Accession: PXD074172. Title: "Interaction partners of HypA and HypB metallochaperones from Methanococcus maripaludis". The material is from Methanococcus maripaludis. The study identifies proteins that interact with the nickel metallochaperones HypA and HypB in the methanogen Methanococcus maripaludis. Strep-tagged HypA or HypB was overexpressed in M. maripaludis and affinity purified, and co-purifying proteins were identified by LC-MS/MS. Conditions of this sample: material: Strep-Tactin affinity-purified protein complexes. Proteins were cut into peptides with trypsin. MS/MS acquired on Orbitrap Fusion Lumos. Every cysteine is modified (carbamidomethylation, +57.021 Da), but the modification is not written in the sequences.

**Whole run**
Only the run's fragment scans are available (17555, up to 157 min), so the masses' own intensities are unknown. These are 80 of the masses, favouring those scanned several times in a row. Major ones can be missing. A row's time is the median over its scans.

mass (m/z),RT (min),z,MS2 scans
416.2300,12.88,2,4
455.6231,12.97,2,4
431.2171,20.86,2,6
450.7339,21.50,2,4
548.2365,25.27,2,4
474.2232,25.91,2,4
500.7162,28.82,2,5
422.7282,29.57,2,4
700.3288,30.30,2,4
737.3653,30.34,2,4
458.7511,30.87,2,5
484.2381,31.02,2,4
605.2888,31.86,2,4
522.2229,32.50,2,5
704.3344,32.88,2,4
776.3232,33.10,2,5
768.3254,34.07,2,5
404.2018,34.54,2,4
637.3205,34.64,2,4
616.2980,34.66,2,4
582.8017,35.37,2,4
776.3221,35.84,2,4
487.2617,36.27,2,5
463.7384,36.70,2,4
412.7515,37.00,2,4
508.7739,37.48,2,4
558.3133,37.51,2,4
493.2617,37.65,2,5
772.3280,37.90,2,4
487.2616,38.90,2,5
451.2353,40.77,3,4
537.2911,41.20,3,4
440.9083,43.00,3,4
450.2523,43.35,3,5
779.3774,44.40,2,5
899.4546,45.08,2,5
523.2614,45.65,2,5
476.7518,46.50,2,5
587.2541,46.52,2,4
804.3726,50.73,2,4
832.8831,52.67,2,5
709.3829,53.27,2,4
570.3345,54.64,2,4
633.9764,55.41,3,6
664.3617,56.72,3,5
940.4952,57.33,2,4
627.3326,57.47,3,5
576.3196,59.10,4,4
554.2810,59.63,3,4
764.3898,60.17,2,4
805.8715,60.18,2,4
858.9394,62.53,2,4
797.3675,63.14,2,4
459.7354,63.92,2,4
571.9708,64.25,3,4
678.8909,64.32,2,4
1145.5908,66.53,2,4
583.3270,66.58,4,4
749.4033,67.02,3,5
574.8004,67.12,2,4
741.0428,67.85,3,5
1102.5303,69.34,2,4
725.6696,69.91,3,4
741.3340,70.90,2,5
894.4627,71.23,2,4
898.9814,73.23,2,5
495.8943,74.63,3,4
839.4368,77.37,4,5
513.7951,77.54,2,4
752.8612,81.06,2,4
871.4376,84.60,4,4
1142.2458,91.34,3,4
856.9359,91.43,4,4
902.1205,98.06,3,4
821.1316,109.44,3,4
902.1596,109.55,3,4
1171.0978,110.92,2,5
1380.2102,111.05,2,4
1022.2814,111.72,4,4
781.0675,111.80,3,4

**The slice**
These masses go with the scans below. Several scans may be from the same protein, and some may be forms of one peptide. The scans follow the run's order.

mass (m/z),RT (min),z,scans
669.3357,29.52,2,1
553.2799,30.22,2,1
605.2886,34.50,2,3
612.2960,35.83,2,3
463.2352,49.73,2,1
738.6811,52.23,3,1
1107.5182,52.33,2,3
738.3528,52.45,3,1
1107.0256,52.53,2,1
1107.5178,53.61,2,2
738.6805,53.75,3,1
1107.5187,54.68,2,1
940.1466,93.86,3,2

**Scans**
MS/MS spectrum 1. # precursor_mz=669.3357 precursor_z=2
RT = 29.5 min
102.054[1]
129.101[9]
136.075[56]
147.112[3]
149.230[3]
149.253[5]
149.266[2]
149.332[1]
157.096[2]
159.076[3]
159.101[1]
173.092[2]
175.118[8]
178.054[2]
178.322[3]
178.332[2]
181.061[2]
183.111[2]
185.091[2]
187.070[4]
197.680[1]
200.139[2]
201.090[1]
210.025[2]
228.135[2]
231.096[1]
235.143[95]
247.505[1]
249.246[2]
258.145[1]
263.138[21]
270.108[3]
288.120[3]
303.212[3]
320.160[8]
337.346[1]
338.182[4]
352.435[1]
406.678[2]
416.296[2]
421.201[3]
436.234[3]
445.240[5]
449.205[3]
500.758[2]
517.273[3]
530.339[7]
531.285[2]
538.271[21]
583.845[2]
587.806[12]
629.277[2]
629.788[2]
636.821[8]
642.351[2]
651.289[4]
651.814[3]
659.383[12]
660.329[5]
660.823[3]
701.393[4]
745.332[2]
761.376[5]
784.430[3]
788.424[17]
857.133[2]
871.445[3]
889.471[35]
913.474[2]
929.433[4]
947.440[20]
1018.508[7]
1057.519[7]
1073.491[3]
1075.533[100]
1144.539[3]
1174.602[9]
Possible peptides:
* YVGETEENLRK: 99%
Assigned peaks:
mz,ion
147.112,y1
303.212,y2
416.296,y3
530.339,y4
659.383,y5
788.424,y6
889.471,y7
445.240,y7(2+)
1018.508,y8
1075.533,y9
538.271,y9(2+)
1174.602,y10
587.806,y10(2+)
263.138,b2
320.160,b3
449.205,b4
129.101,y1-H2O
642.351,y5-NH3
436.234,y7-H2O(2+)
500.758,y8-H2O(2+)
1057.519,y9-H2O
235.143,a2
660.329,precursor-H2O(2+)
660.823,precursor-NH3(2+)
157.096,int(VG)
159.076,int(GE-CO)
187.070,int(GE)
200.139,int(NL-CO)
228.135,int(NL)
231.096,int(ET)
270.108,int(GET-H2O)
288.120,int(GET)
102.054,imm. E
136.075,imm. Y

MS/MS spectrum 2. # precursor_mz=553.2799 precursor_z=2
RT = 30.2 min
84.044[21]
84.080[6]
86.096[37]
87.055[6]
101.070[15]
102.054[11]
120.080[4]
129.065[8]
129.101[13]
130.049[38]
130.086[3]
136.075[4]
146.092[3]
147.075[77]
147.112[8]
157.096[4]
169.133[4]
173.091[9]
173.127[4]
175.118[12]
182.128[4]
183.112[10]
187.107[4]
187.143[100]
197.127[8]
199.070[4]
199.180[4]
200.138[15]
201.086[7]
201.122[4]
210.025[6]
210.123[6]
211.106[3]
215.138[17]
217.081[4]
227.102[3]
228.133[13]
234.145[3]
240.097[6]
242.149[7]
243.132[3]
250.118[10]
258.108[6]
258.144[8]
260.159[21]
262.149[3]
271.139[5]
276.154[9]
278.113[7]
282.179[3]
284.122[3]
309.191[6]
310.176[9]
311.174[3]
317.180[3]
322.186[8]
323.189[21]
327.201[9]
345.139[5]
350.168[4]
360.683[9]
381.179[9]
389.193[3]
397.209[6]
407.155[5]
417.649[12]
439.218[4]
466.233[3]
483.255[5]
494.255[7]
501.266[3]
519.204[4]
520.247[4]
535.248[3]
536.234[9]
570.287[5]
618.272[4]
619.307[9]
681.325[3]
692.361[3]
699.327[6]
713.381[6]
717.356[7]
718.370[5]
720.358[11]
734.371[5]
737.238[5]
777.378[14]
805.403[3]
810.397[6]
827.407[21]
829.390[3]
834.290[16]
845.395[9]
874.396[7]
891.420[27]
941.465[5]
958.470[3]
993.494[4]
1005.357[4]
Possible peptides:
* TINGPELM[+15.9949]SK: 50%
* TINGPEIM[+15.9949]SK: 50%
The I/L forms fit the peaks equally well.
Assigned peaks (best match):
mz,ion
147.112,y1
234.145,y2
381.179,y3
720.358,y6
360.683,y6(2+)
777.378,y7
389.193,y7(2+)
891.420,y8
215.138,b2
483.255,b5
129.101,y1-H2O
130.086,y1-NH3
317.180,y3-CH4SO
713.381,y7-CH4SO
874.396,y8-NH3
197.127,b2-H2O
311.174,b3-H2O
466.233,b5-NH3
187.143,a2
284.122,int(GPE)
397.209,int(GPEL)
84.044,imm. E-H2O
84.080,imm. K-NH3
86.096,imm. L/I
87.055,imm. N
102.054,imm. E

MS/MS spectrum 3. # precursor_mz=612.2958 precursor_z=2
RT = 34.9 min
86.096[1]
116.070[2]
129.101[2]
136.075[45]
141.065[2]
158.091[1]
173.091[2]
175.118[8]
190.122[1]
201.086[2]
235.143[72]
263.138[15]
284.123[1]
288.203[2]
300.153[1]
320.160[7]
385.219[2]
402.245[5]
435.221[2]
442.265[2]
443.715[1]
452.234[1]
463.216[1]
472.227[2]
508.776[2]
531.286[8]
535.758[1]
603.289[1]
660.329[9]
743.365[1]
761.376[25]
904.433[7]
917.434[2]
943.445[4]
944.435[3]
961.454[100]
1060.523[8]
Against scan 1, this peptide measures about 114.08 Da lighter. Recurring here: scan 1's b2 and b3. Shifted by that mass: scan 1's y8 to 904.433 (y7 here), y9 to 961.454 (y8 here), y10 to 1060.523 (y9 here).
Possible peptides:
* YVGE[+14.0157]TEENLR: 90%
Assigned peaks:
mz,ion
175.118,y1
288.203,y2
402.245,y3
531.286,y4
660.329,y5
761.376,y6
904.433,y7
961.454,y8
1060.523,y9
263.138,b2
320.160,b3
463.216,b4
158.091,y1-NH3
385.219,y3-NH3
743.365,y6-H2O
443.715,y7-H2O(2+)
943.445,y8-H2O
944.435,y8-NH3
472.227,y8-H2O(2+)
235.143,a2
435.221,a4
603.289,precursor-H2O(2+)
173.091,int(GE[+14.0157]-CO)
201.086,int(GE[+14.0157])
300.153,int(VGE[+14.0157])
86.096,imm. L/I
136.075,imm. Y

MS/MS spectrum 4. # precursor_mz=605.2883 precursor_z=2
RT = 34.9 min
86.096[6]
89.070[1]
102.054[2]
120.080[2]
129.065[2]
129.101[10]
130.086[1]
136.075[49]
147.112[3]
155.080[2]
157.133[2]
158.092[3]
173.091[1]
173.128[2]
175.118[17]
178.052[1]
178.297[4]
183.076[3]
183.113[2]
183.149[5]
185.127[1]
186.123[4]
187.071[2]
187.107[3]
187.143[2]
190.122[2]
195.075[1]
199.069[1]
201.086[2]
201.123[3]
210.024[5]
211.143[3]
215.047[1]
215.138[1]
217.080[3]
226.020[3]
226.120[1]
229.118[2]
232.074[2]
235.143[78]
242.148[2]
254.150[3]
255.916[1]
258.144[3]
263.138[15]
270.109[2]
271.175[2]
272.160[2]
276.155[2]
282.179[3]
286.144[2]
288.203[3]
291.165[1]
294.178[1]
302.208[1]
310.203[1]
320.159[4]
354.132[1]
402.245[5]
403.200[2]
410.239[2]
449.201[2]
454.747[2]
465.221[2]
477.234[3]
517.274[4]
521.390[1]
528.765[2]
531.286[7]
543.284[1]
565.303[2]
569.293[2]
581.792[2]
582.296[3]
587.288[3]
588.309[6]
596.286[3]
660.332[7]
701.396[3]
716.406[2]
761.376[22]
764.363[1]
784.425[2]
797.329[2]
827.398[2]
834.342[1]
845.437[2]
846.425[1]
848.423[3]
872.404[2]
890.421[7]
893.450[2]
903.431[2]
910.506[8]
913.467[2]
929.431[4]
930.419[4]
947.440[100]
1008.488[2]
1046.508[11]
Compared with scan 3, the neutral mass is about 14.01 Da lighter. Shared peaks include scan 3's b2, b3, y1, y2, y3, y4, y5 and y6. Shifted by that mass: scan 3's b4 to 449.201, y7 to 890.421, y8 to 947.440, y9 to 1046.508.
Possible peptides:
* YVGETEENLR: 99%
Assigned peaks:
mz,ion
175.118,y1
288.203,y2
402.245,y3
531.286,y4
660.332,y5
761.376,y6
890.421,y7
947.440,y8
1046.508,y9
263.138,b2
320.159,b3
449.201,b4
158.092,y1-NH3
271.175,y2-NH3
872.404,y7-H2O
929.431,y8-H2O
930.419,y8-NH3
465.221,y8-H2O(2+)
235.143,a2
596.286,precursor-H2O(2+)
187.071,int(GE)
86.096,imm. L/I
102.054,imm. E
136.075,imm. Y

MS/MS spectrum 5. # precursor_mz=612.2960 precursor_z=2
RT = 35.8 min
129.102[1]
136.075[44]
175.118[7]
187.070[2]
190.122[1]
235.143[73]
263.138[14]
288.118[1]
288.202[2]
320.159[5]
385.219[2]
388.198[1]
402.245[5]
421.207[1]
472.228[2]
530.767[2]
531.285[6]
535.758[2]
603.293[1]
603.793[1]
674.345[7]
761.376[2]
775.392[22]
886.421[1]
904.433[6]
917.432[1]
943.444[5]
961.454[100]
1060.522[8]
The same precursor as scan 3. A modification may sit on another residue here, which would move the fragments between the two sites. Shared peaks include that scan's b3, y1, y2, y3, y4, y7, y8 and y9.
Possible peptides:
* YVGETE[+14.0157]ENLR: 85%
Assigned peaks:
mz,ion
175.118,y1
288.202,y2
402.245,y3
531.285,y4
674.345,y5
775.392,y6
388.198,y6(2+)
904.433,y7
961.454,y8
1060.522,y9
530.767,y9(2+)
263.138,b2
320.159,b3
385.219,y3-NH3
886.421,y7-H2O
943.444,y8-H2O
472.228,y8-H2O(2+)
235.143,a2
603.293,precursor-H2O(2+)
187.070,int(GE)
288.118,int(GET)
136.075,imm. Y
603.793,precursor-H2O(2+) isotope

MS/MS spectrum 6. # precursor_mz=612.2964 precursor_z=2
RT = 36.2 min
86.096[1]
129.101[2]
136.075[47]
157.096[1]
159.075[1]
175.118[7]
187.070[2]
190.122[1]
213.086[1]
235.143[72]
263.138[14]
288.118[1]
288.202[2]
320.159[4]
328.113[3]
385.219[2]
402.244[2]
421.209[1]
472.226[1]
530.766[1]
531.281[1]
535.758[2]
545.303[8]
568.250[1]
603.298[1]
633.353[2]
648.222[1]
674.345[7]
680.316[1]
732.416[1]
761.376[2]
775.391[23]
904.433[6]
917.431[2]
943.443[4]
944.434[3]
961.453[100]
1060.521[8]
Same precursor as scan 5 and at about the same time. A modification may sit on another residue here, which would move the fragments between the two sites. Shared peaks include scan 5's y2, y3, y5, y6, y7, y8, y9 and y9(2+).
Possible peptides:
* YVGETEE[+14.0157]NLR: 75%
* YVGETE[+14.0157]ENLR: 15%
These differ only in where the modification sits.
Assigned peaks (best match):
mz,ion
175.118,y1
288.202,y2
402.244,y3
545.303,y4
674.345,y5
775.391,y6
904.433,y7
961.453,y8
1060.521,y9
530.766,y9(2+)
263.138,b2
320.159,b3
385.219,y3-NH3
943.443,y8-H2O
944.434,y8-NH3
472.226,y8-H2O(2+)
235.143,a2
129.101,int(VG-CO)
157.096,int(VG)
159.075,int(GE-CO)
187.070,int(GE)
288.118,int(GET)
86.096,imm. L/I
136.075,imm. Y

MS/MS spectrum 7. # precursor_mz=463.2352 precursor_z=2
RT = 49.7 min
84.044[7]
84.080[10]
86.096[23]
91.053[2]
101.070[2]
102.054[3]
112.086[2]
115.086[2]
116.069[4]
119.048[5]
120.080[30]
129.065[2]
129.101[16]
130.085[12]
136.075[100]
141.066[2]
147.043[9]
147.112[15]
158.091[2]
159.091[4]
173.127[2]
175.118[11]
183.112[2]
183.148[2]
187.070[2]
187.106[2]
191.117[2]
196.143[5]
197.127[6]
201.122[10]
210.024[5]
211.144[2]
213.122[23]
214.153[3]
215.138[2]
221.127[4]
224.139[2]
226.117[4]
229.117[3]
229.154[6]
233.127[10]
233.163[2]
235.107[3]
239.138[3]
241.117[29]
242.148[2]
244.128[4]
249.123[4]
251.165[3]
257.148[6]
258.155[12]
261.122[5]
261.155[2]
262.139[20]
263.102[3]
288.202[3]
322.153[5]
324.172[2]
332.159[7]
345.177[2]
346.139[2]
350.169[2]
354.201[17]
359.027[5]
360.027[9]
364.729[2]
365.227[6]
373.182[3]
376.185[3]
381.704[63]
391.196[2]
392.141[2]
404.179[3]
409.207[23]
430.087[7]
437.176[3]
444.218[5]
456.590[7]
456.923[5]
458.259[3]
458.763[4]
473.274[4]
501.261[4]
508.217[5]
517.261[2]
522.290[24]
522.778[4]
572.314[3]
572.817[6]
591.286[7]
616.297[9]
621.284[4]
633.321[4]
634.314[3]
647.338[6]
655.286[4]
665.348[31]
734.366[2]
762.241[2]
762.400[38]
Possible peptides:
* YPE[+14.0157]LFDK: 90%
Assigned peaks:
mz,ion
147.112,y1
262.139,y2
409.207,y3
522.290,y4
665.348,y5
762.400,y6
381.704,y6(2+)
261.122,b2
404.179,b3
517.261,b4
129.101,y1-H2O
130.085,y1-NH3
244.128,y2-H2O
391.196,y3-H2O
647.338,y5-H2O
324.172,y5-H2O(2+)
233.127,a2
376.185,a3
213.122,int(PE[+14.0157]-CO)
229.154,int(E[+14.0157]L-CO)
235.107,int(FD-CO)
239.138,int(E[+14.0157]L-H2O)
241.117,int(PE[+14.0157])
257.148,int(E[+14.0157]L)
263.102,int(FD)
354.201,int(PE[+14.0157]L)
616.297,int(PE[+14.0157]LFD)
84.080,imm. K-NH3
86.096,imm. L/I
120.080,imm. F
136.075,imm. Y

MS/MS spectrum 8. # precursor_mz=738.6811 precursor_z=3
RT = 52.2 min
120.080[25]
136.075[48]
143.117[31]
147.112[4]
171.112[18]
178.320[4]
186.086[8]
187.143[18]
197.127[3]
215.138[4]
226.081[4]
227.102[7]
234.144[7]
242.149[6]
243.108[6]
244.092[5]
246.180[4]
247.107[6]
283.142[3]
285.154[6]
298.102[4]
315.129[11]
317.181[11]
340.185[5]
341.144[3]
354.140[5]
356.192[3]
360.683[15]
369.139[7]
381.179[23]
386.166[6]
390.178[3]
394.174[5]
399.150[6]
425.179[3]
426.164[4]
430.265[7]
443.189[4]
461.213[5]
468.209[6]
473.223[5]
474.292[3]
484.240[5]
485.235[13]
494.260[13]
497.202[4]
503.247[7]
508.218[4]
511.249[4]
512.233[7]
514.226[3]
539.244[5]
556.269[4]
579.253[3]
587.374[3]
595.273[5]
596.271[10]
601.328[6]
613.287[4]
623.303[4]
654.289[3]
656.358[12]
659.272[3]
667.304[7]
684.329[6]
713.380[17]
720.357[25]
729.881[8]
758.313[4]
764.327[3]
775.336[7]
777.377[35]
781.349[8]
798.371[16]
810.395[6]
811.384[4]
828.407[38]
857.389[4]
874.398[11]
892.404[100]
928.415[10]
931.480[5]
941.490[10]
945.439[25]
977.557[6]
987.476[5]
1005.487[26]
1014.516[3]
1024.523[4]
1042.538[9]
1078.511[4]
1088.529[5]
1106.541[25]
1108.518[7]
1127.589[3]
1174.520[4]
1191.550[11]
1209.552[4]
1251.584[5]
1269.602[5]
Possible peptides:
* AVANEAGANFYTIN[+0.9840]GPELM[+15.9949]SK: 50%
* AVANEAGANFYTIN[+0.9840]GPEIM[+15.9949]SK: 50%
The I/L forms fit the peaks equally well.
Assigned peaks (best match):
mz,ion
147.112,y1
234.144,y2
381.179,y3
494.260,y4
623.303,y5
720.357,y6
360.683,y6(2+)
777.377,y7
892.404,y8
1005.487,y9
503.247,y9(2+)
1106.541,y10
1269.602,y11
171.112,b2
242.149,b3
356.192,b4
485.235,b5
556.269,b6
613.287,b7
684.329,b8
798.371,b9
945.439,b10
1209.552,b12
317.181,y3-CH4SO
430.265,y4-CH4SO
656.358,y6-CH4SO
713.380,y7-CH4SO
828.407,y8-CH4SO
874.398,y8-H2O
941.490,y9-CH4SO
987.476,y9-H2O
1042.538,y10-CH4SO
1088.529,y10-H2O
1251.584,y11-H2O
468.209,b5-NH3
539.244,b6-NH3
596.271,b7-NH3
667.304,b8-NH3
781.349,b9-NH3
928.415,b10-NH3
1191.550,b12-H2O
143.117,a2
186.086,int(AN)
187.143,int(TI-CO)
197.127,int(TI-H2O)
215.138,int(TI)
226.081,int(NE-H2O)
227.102,int(PE)
243.108,int(GAN)
244.092,int(NE)
285.154,int(VAN)
315.129,int(ANE)
340.185,int(PEL)
386.166,int(ANEA)
390.178,int(GANF)
399.150,int(N[+0.9840]GPE)
425.179,int(NFY)
120.080,imm. F
136.075,imm. Y

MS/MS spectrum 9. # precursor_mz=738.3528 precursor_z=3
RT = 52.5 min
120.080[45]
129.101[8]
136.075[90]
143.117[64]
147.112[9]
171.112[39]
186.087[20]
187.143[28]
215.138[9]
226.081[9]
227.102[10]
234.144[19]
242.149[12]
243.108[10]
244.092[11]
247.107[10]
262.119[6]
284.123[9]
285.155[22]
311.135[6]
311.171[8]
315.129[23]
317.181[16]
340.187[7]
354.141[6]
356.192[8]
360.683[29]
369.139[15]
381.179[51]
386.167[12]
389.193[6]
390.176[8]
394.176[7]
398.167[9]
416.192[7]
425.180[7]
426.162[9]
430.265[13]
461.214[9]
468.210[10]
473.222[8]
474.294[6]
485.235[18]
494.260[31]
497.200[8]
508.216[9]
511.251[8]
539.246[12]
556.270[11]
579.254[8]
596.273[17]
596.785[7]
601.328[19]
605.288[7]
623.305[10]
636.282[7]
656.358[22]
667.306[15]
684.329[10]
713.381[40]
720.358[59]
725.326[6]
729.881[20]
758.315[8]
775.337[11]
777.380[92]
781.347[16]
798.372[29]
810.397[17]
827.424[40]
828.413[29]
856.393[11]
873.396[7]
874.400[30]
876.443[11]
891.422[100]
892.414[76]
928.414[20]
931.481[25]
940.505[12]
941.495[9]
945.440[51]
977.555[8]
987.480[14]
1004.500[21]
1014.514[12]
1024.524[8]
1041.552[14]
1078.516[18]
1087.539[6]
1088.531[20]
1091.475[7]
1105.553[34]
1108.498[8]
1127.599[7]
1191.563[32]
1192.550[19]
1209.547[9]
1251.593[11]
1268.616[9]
Possible peptides:
* AVANEAGANFYTINGPELM[+15.9949]SK: 50%
* AVANEAGANFYTINGPEIM[+15.9949]SK: 50%
The I/L forms fit the peaks equally well.
Assigned peaks (best match):
mz,ion
147.112,y1
234.144,y2
381.179,y3
494.260,y4
623.305,y5
720.358,y6
360.683,y6(2+)
777.380,y7
389.193,y7(2+)
891.422,y8
1004.500,y9
1105.553,y10
1268.616,y11
171.112,b2
242.149,b3
356.192,b4
485.235,b5
556.270,b6
684.329,b8
798.372,b9
945.440,b10
1108.498,b11
1209.547,b12
129.101,y1-H2O
317.181,y3-CH4SO
430.265,y4-CH4SO
656.358,y6-CH4SO
713.381,y7-CH4SO
827.424,y8-CH4SO
874.400,y8-NH3
940.505,y9-CH4SO
987.480,y9-NH3
1041.552,y10-CH4SO
1087.539,y10-H2O
1088.531,y10-NH3
1251.593,y11-NH3
856.393,y16-NH3(2+)
468.210,b5-NH3
539.246,b6-NH3
667.306,b8-NH3
781.347,b9-NH3
928.414,b10-NH3
1091.475,b11-NH3
143.117,a2
186.087,int(AN)
187.143,int(TI-CO)
215.138,int(TI)
226.081,int(NE-H2O)
227.102,int(PE)
243.108,int(GAN)
244.092,int(NE)
262.119,int(NF)
284.123,int(GPE)
285.155,int(VAN)
315.129,int(ANE)
340.187,int(PEL)
386.167,int(ANEA)
390.176,int(GANF)
398.167,int(NGPE)
425.180,int(NFY)
120.080,imm. F
136.075,imm. Y

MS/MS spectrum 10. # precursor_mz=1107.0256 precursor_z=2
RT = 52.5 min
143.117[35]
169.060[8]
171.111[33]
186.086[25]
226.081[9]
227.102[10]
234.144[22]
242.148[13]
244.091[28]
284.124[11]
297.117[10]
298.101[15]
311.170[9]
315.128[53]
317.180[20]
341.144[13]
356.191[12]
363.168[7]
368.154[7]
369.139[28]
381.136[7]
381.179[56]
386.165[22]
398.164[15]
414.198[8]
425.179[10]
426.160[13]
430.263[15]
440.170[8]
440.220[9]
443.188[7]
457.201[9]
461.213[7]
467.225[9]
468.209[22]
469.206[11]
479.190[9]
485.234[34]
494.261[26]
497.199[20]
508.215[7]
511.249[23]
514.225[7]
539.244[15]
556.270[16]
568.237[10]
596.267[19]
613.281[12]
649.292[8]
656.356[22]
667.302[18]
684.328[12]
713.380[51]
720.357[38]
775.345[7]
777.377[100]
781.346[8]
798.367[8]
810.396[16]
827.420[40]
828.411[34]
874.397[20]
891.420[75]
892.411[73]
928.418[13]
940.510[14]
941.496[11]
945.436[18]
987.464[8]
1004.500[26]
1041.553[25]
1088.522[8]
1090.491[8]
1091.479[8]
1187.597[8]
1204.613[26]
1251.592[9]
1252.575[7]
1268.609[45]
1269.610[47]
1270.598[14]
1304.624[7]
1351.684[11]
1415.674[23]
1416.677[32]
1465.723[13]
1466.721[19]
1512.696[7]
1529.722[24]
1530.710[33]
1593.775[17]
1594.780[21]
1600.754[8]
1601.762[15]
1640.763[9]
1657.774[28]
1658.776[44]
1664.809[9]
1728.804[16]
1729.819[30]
Possible peptides:
* AVANEAGANFYTINGPELM[+15.9949]SK: 50%
* AVANEAGANFYTINGPEIM[+15.9949]SK: 50%
The I/L forms fit the peaks equally well.
Assigned peaks (best match):
mz,ion
234.144,y2
381.179,y3
494.261,y4
720.357,y6
777.377,y7
891.420,y8
1004.500,y9
1268.609,y11
1415.674,y12
1529.722,y13
1600.754,y14
1657.774,y15
1728.804,y16
171.111,b2
242.148,b3
356.191,b4
485.234,b5
556.270,b6
613.281,b7
684.328,b8
798.367,b9
945.436,b10
317.180,y3-CH4SO
363.168,y3-H2O
430.263,y4-CH4SO
656.356,y6-CH4SO
713.380,y7-CH4SO
827.420,y8-CH4SO
874.397,y8-NH3
940.510,y9-CH4SO
987.464,y9-NH3
1041.553,y10-CH4SO
1088.522,y10-NH3
1204.613,y11-CH4SO
1251.592,y11-NH3
1351.684,y12-CH4SO
1465.723,y13-CH4SO
1512.696,y13-NH3
1593.775,y15-CH4SO
1640.763,y15-NH3
1664.809,y16-CH4SO
467.225,b5-H2O
468.209,b5-NH3
539.244,b6-NH3
596.267,b7-NH3
667.302,b8-NH3
781.346,b9-NH3
928.418,b10-NH3
1090.491,b11-H2O
1091.479,b11-NH3
1304.624,b13-H2O
143.117,a2
186.086,int(AN)
226.081,int(NE-H2O)
227.102,int(PE)
244.091,int(NE)
284.124,int(GPE)
297.117,int(ANE-H2O)
315.128,int(ANE)
386.165,int(ANEA)
398.164,int(NGPE)
414.198,int(VANE)
425.179,int(NFY)
1269.610,y11 isotope
1416.677,y12 isotope
1466.721,y13-CH4SO isotope
1594.780,y15-CH4SO isotope
1601.762,y14 isotope
1658.776,y15 isotope
1729.819,y16 isotope

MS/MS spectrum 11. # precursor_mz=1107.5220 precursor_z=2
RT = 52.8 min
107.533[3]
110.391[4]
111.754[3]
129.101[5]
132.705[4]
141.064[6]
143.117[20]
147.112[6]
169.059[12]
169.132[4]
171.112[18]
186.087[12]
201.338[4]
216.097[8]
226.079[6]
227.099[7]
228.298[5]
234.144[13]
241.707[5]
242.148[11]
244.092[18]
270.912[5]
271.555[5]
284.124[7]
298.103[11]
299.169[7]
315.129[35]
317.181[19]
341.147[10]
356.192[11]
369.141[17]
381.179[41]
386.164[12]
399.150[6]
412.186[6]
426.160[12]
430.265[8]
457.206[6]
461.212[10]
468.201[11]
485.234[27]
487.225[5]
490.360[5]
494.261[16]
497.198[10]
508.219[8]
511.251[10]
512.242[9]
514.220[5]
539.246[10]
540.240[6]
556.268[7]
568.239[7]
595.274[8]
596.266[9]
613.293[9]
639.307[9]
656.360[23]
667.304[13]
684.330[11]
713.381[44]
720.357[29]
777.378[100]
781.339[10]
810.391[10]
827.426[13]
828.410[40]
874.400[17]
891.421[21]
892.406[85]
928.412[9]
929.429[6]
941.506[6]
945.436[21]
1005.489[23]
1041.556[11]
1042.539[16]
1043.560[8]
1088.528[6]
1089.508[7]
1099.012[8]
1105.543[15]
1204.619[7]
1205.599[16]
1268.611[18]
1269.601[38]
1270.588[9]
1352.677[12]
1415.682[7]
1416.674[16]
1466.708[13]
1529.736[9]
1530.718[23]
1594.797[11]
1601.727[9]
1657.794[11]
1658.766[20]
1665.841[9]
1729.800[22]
Possible peptides:
* AVANEAGANFYTIN[+0.9840]GPELM[+15.9949]SK: 50%
* AVANEAGANFYTIN[+0.9840]GPEIM[+15.9949]SK: 50%
The I/L forms fit the peaks equally well.
Assigned peaks (best match):
mz,ion
147.112,y1
234.144,y2
381.179,y3
494.261,y4
720.357,y6
777.378,y7
892.406,y8
1005.489,y9
1269.601,y11
1416.674,y12
1530.718,y13
1658.766,y15
1729.800,y16
171.112,b2
242.148,b3
356.192,b4
485.234,b5
556.268,b6
613.293,b7
684.330,b8
945.436,b10
129.101,y1-H2O
317.181,y3-CH4SO
430.265,y4-CH4SO
656.360,y6-CH4SO
713.381,y7-CH4SO
828.410,y8-CH4SO
874.400,y8-H2O
1042.539,y10-CH4SO
1088.528,y10-H2O
1089.508,y10-NH3
1205.599,y11-CH4SO
1352.677,y12-CH4SO
1466.708,y13-CH4SO
539.246,b6-NH3
596.266,b7-NH3
667.304,b8-NH3
781.339,b9-NH3
928.412,b10-NH3
143.117,a2
1099.012,precursor-NH3(2+)
186.087,int(AN)
216.097,int(NE-CO)
244.092,int(NE)
284.124,int(GPE)
315.129,int(ANE)
386.164,int(ANEA)
399.150,int(N[+0.9840]GPE)
412.186,int(FYT)

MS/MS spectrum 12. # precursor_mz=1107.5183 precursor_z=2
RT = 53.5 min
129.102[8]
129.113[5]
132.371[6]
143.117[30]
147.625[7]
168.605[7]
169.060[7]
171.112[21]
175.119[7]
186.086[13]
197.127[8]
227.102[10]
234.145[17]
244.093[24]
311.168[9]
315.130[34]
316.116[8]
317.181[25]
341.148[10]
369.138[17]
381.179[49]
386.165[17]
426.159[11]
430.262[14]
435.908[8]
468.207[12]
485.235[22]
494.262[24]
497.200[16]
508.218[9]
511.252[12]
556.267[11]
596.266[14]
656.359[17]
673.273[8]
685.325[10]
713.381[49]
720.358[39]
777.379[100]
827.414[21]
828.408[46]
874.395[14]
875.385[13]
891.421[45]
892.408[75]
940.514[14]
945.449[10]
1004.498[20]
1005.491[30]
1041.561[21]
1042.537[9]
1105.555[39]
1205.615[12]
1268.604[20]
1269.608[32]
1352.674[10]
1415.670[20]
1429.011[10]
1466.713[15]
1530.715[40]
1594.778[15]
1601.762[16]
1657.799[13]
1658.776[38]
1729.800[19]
Possible peptides:
* AVANEAGAN[+0.9840]FYTINGPELM[+15.9949]SK: 50%
* AVANEAGAN[+0.9840]FYTINGPEIM[+15.9949]SK: 50%
The I/L forms fit the peaks equally well.
Assigned peaks (best match):
mz,ion
234.145,y2
381.179,y3
494.262,y4
720.358,y6
777.379,y7
891.421,y8
1004.498,y9
1105.555,y10
1268.604,y11
1415.670,y12
1530.715,y13
1601.762,y14
1658.776,y15
1729.800,y16
171.112,b2
485.235,b5
556.267,b6
129.102,y1-H2O
317.181,y3-CH4SO
430.262,y4-CH4SO
656.359,y6-CH4SO
713.381,y7-CH4SO
874.395,y8-NH3
1041.561,y10-CH4SO
1466.713,y13-CH4SO
1594.778,y15-CH4SO
468.207,b5-NH3
596.266,b7-NH3
143.117,a2
186.086,int(AN)
227.102,int(PE)
244.093,int(NE)
315.130,int(ANE)
386.165,int(ANEA)
497.200,int(AN[+0.9840]FY)

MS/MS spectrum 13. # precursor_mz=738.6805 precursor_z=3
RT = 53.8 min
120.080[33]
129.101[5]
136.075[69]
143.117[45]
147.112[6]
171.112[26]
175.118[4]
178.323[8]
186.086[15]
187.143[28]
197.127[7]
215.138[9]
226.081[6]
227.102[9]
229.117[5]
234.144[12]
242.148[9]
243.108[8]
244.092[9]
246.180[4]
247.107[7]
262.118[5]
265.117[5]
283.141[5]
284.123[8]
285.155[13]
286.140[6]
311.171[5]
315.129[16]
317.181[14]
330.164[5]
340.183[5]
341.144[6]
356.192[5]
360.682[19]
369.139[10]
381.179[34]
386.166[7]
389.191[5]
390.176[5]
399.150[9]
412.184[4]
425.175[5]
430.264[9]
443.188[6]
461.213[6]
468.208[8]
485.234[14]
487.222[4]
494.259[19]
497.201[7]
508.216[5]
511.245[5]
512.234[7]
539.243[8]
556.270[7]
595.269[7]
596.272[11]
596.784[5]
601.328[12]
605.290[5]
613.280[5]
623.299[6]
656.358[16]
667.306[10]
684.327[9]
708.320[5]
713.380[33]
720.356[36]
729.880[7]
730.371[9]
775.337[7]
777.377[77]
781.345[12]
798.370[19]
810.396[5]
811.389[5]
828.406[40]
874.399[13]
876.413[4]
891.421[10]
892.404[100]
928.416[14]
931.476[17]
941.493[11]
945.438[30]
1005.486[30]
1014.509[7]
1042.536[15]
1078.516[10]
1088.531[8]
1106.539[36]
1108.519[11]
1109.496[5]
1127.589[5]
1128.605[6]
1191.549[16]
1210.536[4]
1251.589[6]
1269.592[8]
Possible peptides:
* AVANEAGANFYTIN[+0.9840]GPELM[+15.9949]SK: 50%
* AVANEAGANFYTIN[+0.9840]GPEIM[+15.9949]SK: 50%
The I/L forms fit the peaks equally well.
Assigned peaks (best match):
mz,ion
147.112,y1
234.144,y2
381.179,y3
494.259,y4
623.299,y5
720.356,y6
360.682,y6(2+)
777.377,y7
389.191,y7(2+)
892.404,y8
1005.486,y9
1106.539,y10
1269.592,y11
171.112,b2
242.148,b3
356.192,b4
485.234,b5
556.270,b6
684.327,b8
798.370,b9
945.438,b10
129.101,y1-H2O
317.181,y3-CH4SO
430.264,y4-CH4SO
605.290,y5-H2O
656.358,y6-CH4SO
713.380,y7-CH4SO
828.406,y8-CH4SO
874.399,y8-H2O
941.493,y9-CH4SO
1042.536,y10-CH4SO
1088.531,y10-H2O
1251.589,y11-H2O
468.208,b5-NH3
539.243,b6-NH3
667.306,b8-NH3
781.345,b9-NH3
928.416,b10-NH3
143.117,a2
186.086,int(AN)
187.143,int(TI-CO)
197.127,int(TI-H2O)
215.138,int(TI)
226.081,int(NE-H2O)
227.102,int(PE)
229.117,int(IN[+0.9840])
243.108,int(GAN)
244.092,int(NE)
247.107,int(YT-H2O)
262.118,int(NF)
265.117,int(YT)
284.123,int(GPE)
285.155,int(VAN)
286.140,int(IN[+0.9840]G)
315.129,int(ANE)
330.164,int(TIN[+0.9840])
340.183,int(PEL)
386.166,int(ANEA)
390.176,int(GANF)
399.150,int(N[+0.9840]GPE)
412.184,int(FYT)
487.222,int(PELM[+15.9949])
120.080,imm. F
136.075,imm. Y

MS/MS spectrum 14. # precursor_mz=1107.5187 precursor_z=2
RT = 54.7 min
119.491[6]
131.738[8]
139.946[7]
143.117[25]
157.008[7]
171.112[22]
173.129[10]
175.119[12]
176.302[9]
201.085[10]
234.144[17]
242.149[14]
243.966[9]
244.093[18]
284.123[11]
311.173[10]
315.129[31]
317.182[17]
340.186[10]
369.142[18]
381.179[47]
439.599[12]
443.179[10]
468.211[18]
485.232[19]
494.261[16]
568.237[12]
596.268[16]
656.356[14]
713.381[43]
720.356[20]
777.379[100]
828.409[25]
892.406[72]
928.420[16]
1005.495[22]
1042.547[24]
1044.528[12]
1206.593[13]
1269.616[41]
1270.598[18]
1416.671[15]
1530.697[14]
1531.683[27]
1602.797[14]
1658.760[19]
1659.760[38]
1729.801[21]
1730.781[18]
Possible peptides:
* AVANEAGANFYTIN[+0.9840]GPELM[+15.9949]SK: 50%
* AVANEAGANFYTIN[+0.9840]GPEIM[+15.9949]SK: 50%
The I/L forms fit the peaks equally well.
Assigned peaks (best match):
mz,ion
234.144,y2
381.179,y3
494.261,y4
720.356,y6
777.379,y7
892.406,y8
1005.495,y9
1269.616,y11
1416.671,y12
1530.697,y13
1658.760,y15
1729.801,y16
171.112,b2
242.149,b3
485.232,b5
317.182,y3-CH4SO
656.356,y6-CH4SO
713.381,y7-CH4SO
828.409,y8-CH4SO
468.211,b5-NH3
596.268,b7-NH3
928.420,b10-NH3
143.117,a2
201.085,int(EA)
244.093,int(NE)
284.123,int(GPE)
315.129,int(ANE)
340.186,int(PEL)
1659.760,y15 isotope

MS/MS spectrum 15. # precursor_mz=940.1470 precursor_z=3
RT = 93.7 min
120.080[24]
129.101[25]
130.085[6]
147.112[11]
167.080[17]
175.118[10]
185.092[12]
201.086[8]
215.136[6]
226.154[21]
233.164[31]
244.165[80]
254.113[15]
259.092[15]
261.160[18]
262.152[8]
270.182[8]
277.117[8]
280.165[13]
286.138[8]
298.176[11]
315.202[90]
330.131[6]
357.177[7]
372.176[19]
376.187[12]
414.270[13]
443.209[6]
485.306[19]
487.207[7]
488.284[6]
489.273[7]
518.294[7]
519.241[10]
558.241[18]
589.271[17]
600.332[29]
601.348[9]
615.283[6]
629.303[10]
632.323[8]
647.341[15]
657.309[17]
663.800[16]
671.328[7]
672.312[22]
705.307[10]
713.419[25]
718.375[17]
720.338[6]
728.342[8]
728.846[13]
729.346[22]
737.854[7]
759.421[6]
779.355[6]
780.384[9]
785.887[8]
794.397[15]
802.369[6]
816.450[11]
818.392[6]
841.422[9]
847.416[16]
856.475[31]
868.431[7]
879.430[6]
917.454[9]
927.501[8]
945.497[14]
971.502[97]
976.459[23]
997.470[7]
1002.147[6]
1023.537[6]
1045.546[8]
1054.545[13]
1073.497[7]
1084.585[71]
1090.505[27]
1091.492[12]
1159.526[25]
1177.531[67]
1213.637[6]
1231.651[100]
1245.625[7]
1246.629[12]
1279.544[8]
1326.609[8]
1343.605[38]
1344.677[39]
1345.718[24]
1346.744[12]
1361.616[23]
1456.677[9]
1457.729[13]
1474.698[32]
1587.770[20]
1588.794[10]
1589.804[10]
Possible peptides:
* KIFEEAEENSPSIIFIDE[+14.0157]IDAVAPK: 90%
Assigned peaks:
mz,ion
147.112,y1
244.165,y2
315.202,y3
414.270,y4
485.306,y5
600.332,y6
713.419,y7
856.475,y8
971.502,y9
1084.585,y10
1231.651,y11
518.294,b4
647.341,b5
718.375,b6
847.416,b7
976.459,b8
1090.505,b9
1177.531,b10
589.271,b10(2+)
1361.616,b12
1474.698,b13
737.854,b13(2+)
794.397,b14(2+)
129.101,y1-H2O
130.085,y1-NH3
226.154,y2-H2O
298.176,y3-NH3
1213.637,y11-H2O
1159.526,b10-H2O
1343.605,b12-H2O
672.312,b12-H2O(2+)
728.846,b13-H2O(2+)
729.346,b13-NH3(2+)
785.887,b14-NH3(2+)
167.080,int(SP-H2O)
185.092,int(SP)
201.086,int(EA)
233.164,int(IF-CO)
259.092,int(EE)
261.160,int(IF)
277.117,int(FE)
286.138,int(DAV)
330.131,int(EEA)
357.177,int(DAVA)
372.176,int(IDE[+14.0157])
376.187,int(FID)
443.209,int(E[+14.0157]IDA)
519.241,int(IFEE)
120.080,imm. F

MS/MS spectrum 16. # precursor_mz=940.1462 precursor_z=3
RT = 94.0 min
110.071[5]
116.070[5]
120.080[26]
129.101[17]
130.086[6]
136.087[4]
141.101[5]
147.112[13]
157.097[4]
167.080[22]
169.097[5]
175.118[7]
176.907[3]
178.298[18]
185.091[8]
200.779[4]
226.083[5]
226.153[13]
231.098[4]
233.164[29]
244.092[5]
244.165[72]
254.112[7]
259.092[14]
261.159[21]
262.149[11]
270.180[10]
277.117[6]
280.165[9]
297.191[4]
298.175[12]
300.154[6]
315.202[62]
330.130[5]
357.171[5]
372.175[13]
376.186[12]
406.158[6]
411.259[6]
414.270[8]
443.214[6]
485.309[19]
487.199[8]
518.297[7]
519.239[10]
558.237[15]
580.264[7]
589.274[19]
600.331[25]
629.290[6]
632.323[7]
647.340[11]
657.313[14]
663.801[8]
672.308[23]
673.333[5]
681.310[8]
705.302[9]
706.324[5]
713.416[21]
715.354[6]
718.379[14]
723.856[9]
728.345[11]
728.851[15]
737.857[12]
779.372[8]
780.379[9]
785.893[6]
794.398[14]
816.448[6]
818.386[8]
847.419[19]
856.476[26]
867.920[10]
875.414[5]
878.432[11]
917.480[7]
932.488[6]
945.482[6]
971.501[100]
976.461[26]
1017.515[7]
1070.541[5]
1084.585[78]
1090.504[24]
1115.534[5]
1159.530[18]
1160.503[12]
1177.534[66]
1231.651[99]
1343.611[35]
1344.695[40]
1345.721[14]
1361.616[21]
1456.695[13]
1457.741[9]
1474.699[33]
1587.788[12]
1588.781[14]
Same precursor as scan 15 and at about the same time. The peaks in common include scan 15's y4, y5, y6, y7, y8, y9, y10 and y11.
Possible peptides:
* KIFEEAEENSPSIIFIDE[+14.0157]IDAVAPK: 90%
Assigned peaks:
mz,ion
147.112,y1
244.165,y2
315.202,y3
414.270,y4
485.309,y5
600.331,y6
713.416,y7
856.476,y8
971.501,y9
1084.585,y10
1231.651,y11
518.297,b4
647.340,b5
718.379,b6
847.419,b7
976.461,b8
1090.504,b9
1177.534,b10
589.274,b10(2+)
1361.616,b12
681.310,b12(2+)
1474.699,b13
737.857,b13(2+)
1587.788,b14
794.398,b14(2+)
867.920,b15(2+)
129.101,y1-H2O
130.086,y1-NH3
226.153,y2-H2O
297.191,y3-H2O
298.175,y3-NH3
1159.530,b10-H2O
1160.503,b10-NH3
580.264,b10-H2O(2+)
629.290,b11-NH3(2+)
1343.611,b12-H2O
672.308,b12-H2O(2+)
1456.695,b13-H2O
728.851,b13-H2O(2+)
785.893,b14-NH3(2+)
141.101,int(AP-CO)
157.097,int(SP-CO)
167.080,int(SP-H2O)
169.097,int(AP)
185.091,int(SP)
226.083,int(EN-H2O)
231.098,int(EE-CO)
233.164,int(IF-CO)
244.092,int(EN)
259.092,int(EE)
261.159,int(IF)
277.117,int(FE)
300.154,int(IDA)
330.130,int(EEA)
372.175,int(IDE[+14.0157])
376.186,int(FID)
406.158,int(FEE)
411.259,int(PSII)
443.214,int(E[+14.0157]IDA)
487.199,int(DE[+14.0157]ID)
120.080,imm. F
1588.781,b14 isotope

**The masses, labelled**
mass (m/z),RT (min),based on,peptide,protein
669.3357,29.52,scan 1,YVGETEENLRK,Transitional endoplasmic reticulum ATPase (A0A7J9P876)
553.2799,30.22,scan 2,TINGPELM[+15.9949]SK (I or L uncertain),Transitional endoplasmic reticulum ATPase (A0A7J9P876)
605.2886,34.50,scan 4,YVGETEENLR,Transitional endoplasmic reticulum ATPase (A0A7J9P876)
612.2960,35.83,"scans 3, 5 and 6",YVGE[+14.0157]TEENLR,Transitional endoplasmic reticulum ATPase (A0A7J9P876)
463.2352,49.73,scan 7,YPE[+14.0157]LFDK,Transitional endoplasmic reticulum ATPase (A0A7J9P876)
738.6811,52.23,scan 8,AVANEAGANFYTIN[+0.9840]GPELM[+15.9949]SK (I or L uncertain),Transitional endoplasmic reticulum ATPase (A0A7J9P876)
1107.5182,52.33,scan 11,AVANEAGANFYTIN[+0.9840]GPELM[+15.9949]SK (I or L uncertain),Transitional endoplasmic reticulum ATPase (A0A7J9P876)
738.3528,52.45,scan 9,AVANEAGANFYTINGPELM[+15.9949]SK (I or L uncertain),Transitional endoplasmic reticulum ATPase (A0A7J9P876)
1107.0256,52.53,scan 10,AVANEAGANFYTINGPELM[+15.9949]SK (I or L uncertain),Transitional endoplasmic reticulum ATPase (A0A7J9P876)
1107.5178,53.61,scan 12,AVANEAGAN[+0.9840]FYTINGPELM[+15.9949]SK (I or L uncertain),Transitional endoplasmic reticulum ATPase (A0A7J9P876)
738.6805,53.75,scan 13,AVANEAGANFYTIN[+0.9840]GPELM[+15.9949]SK (I or L uncertain),Transitional endoplasmic reticulum ATPase (A0A7J9P876)
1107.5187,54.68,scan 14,AVANEAGANFYTIN[+0.9840]GPELM[+15.9949]SK (I or L uncertain),Transitional endoplasmic reticulum ATPase (A0A7J9P876)
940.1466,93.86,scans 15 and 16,KIFEEAEENSPSIIFIDE[+14.0157]IDAVAPK,Transitional endoplasmic reticulum ATPase (A0A7J9P876)

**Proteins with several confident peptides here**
- Scans 1, 2, 3, 4, 5, 6, 7, 8, 9, 10, 11, 12, 13, 14, 15 and 16: 6 peptides of Transitional endoplasmic reticulum ATPase (HNP88_000152, A0A7J9P876). These scans cover residues 199-205 and 230-285 of its 788 residues.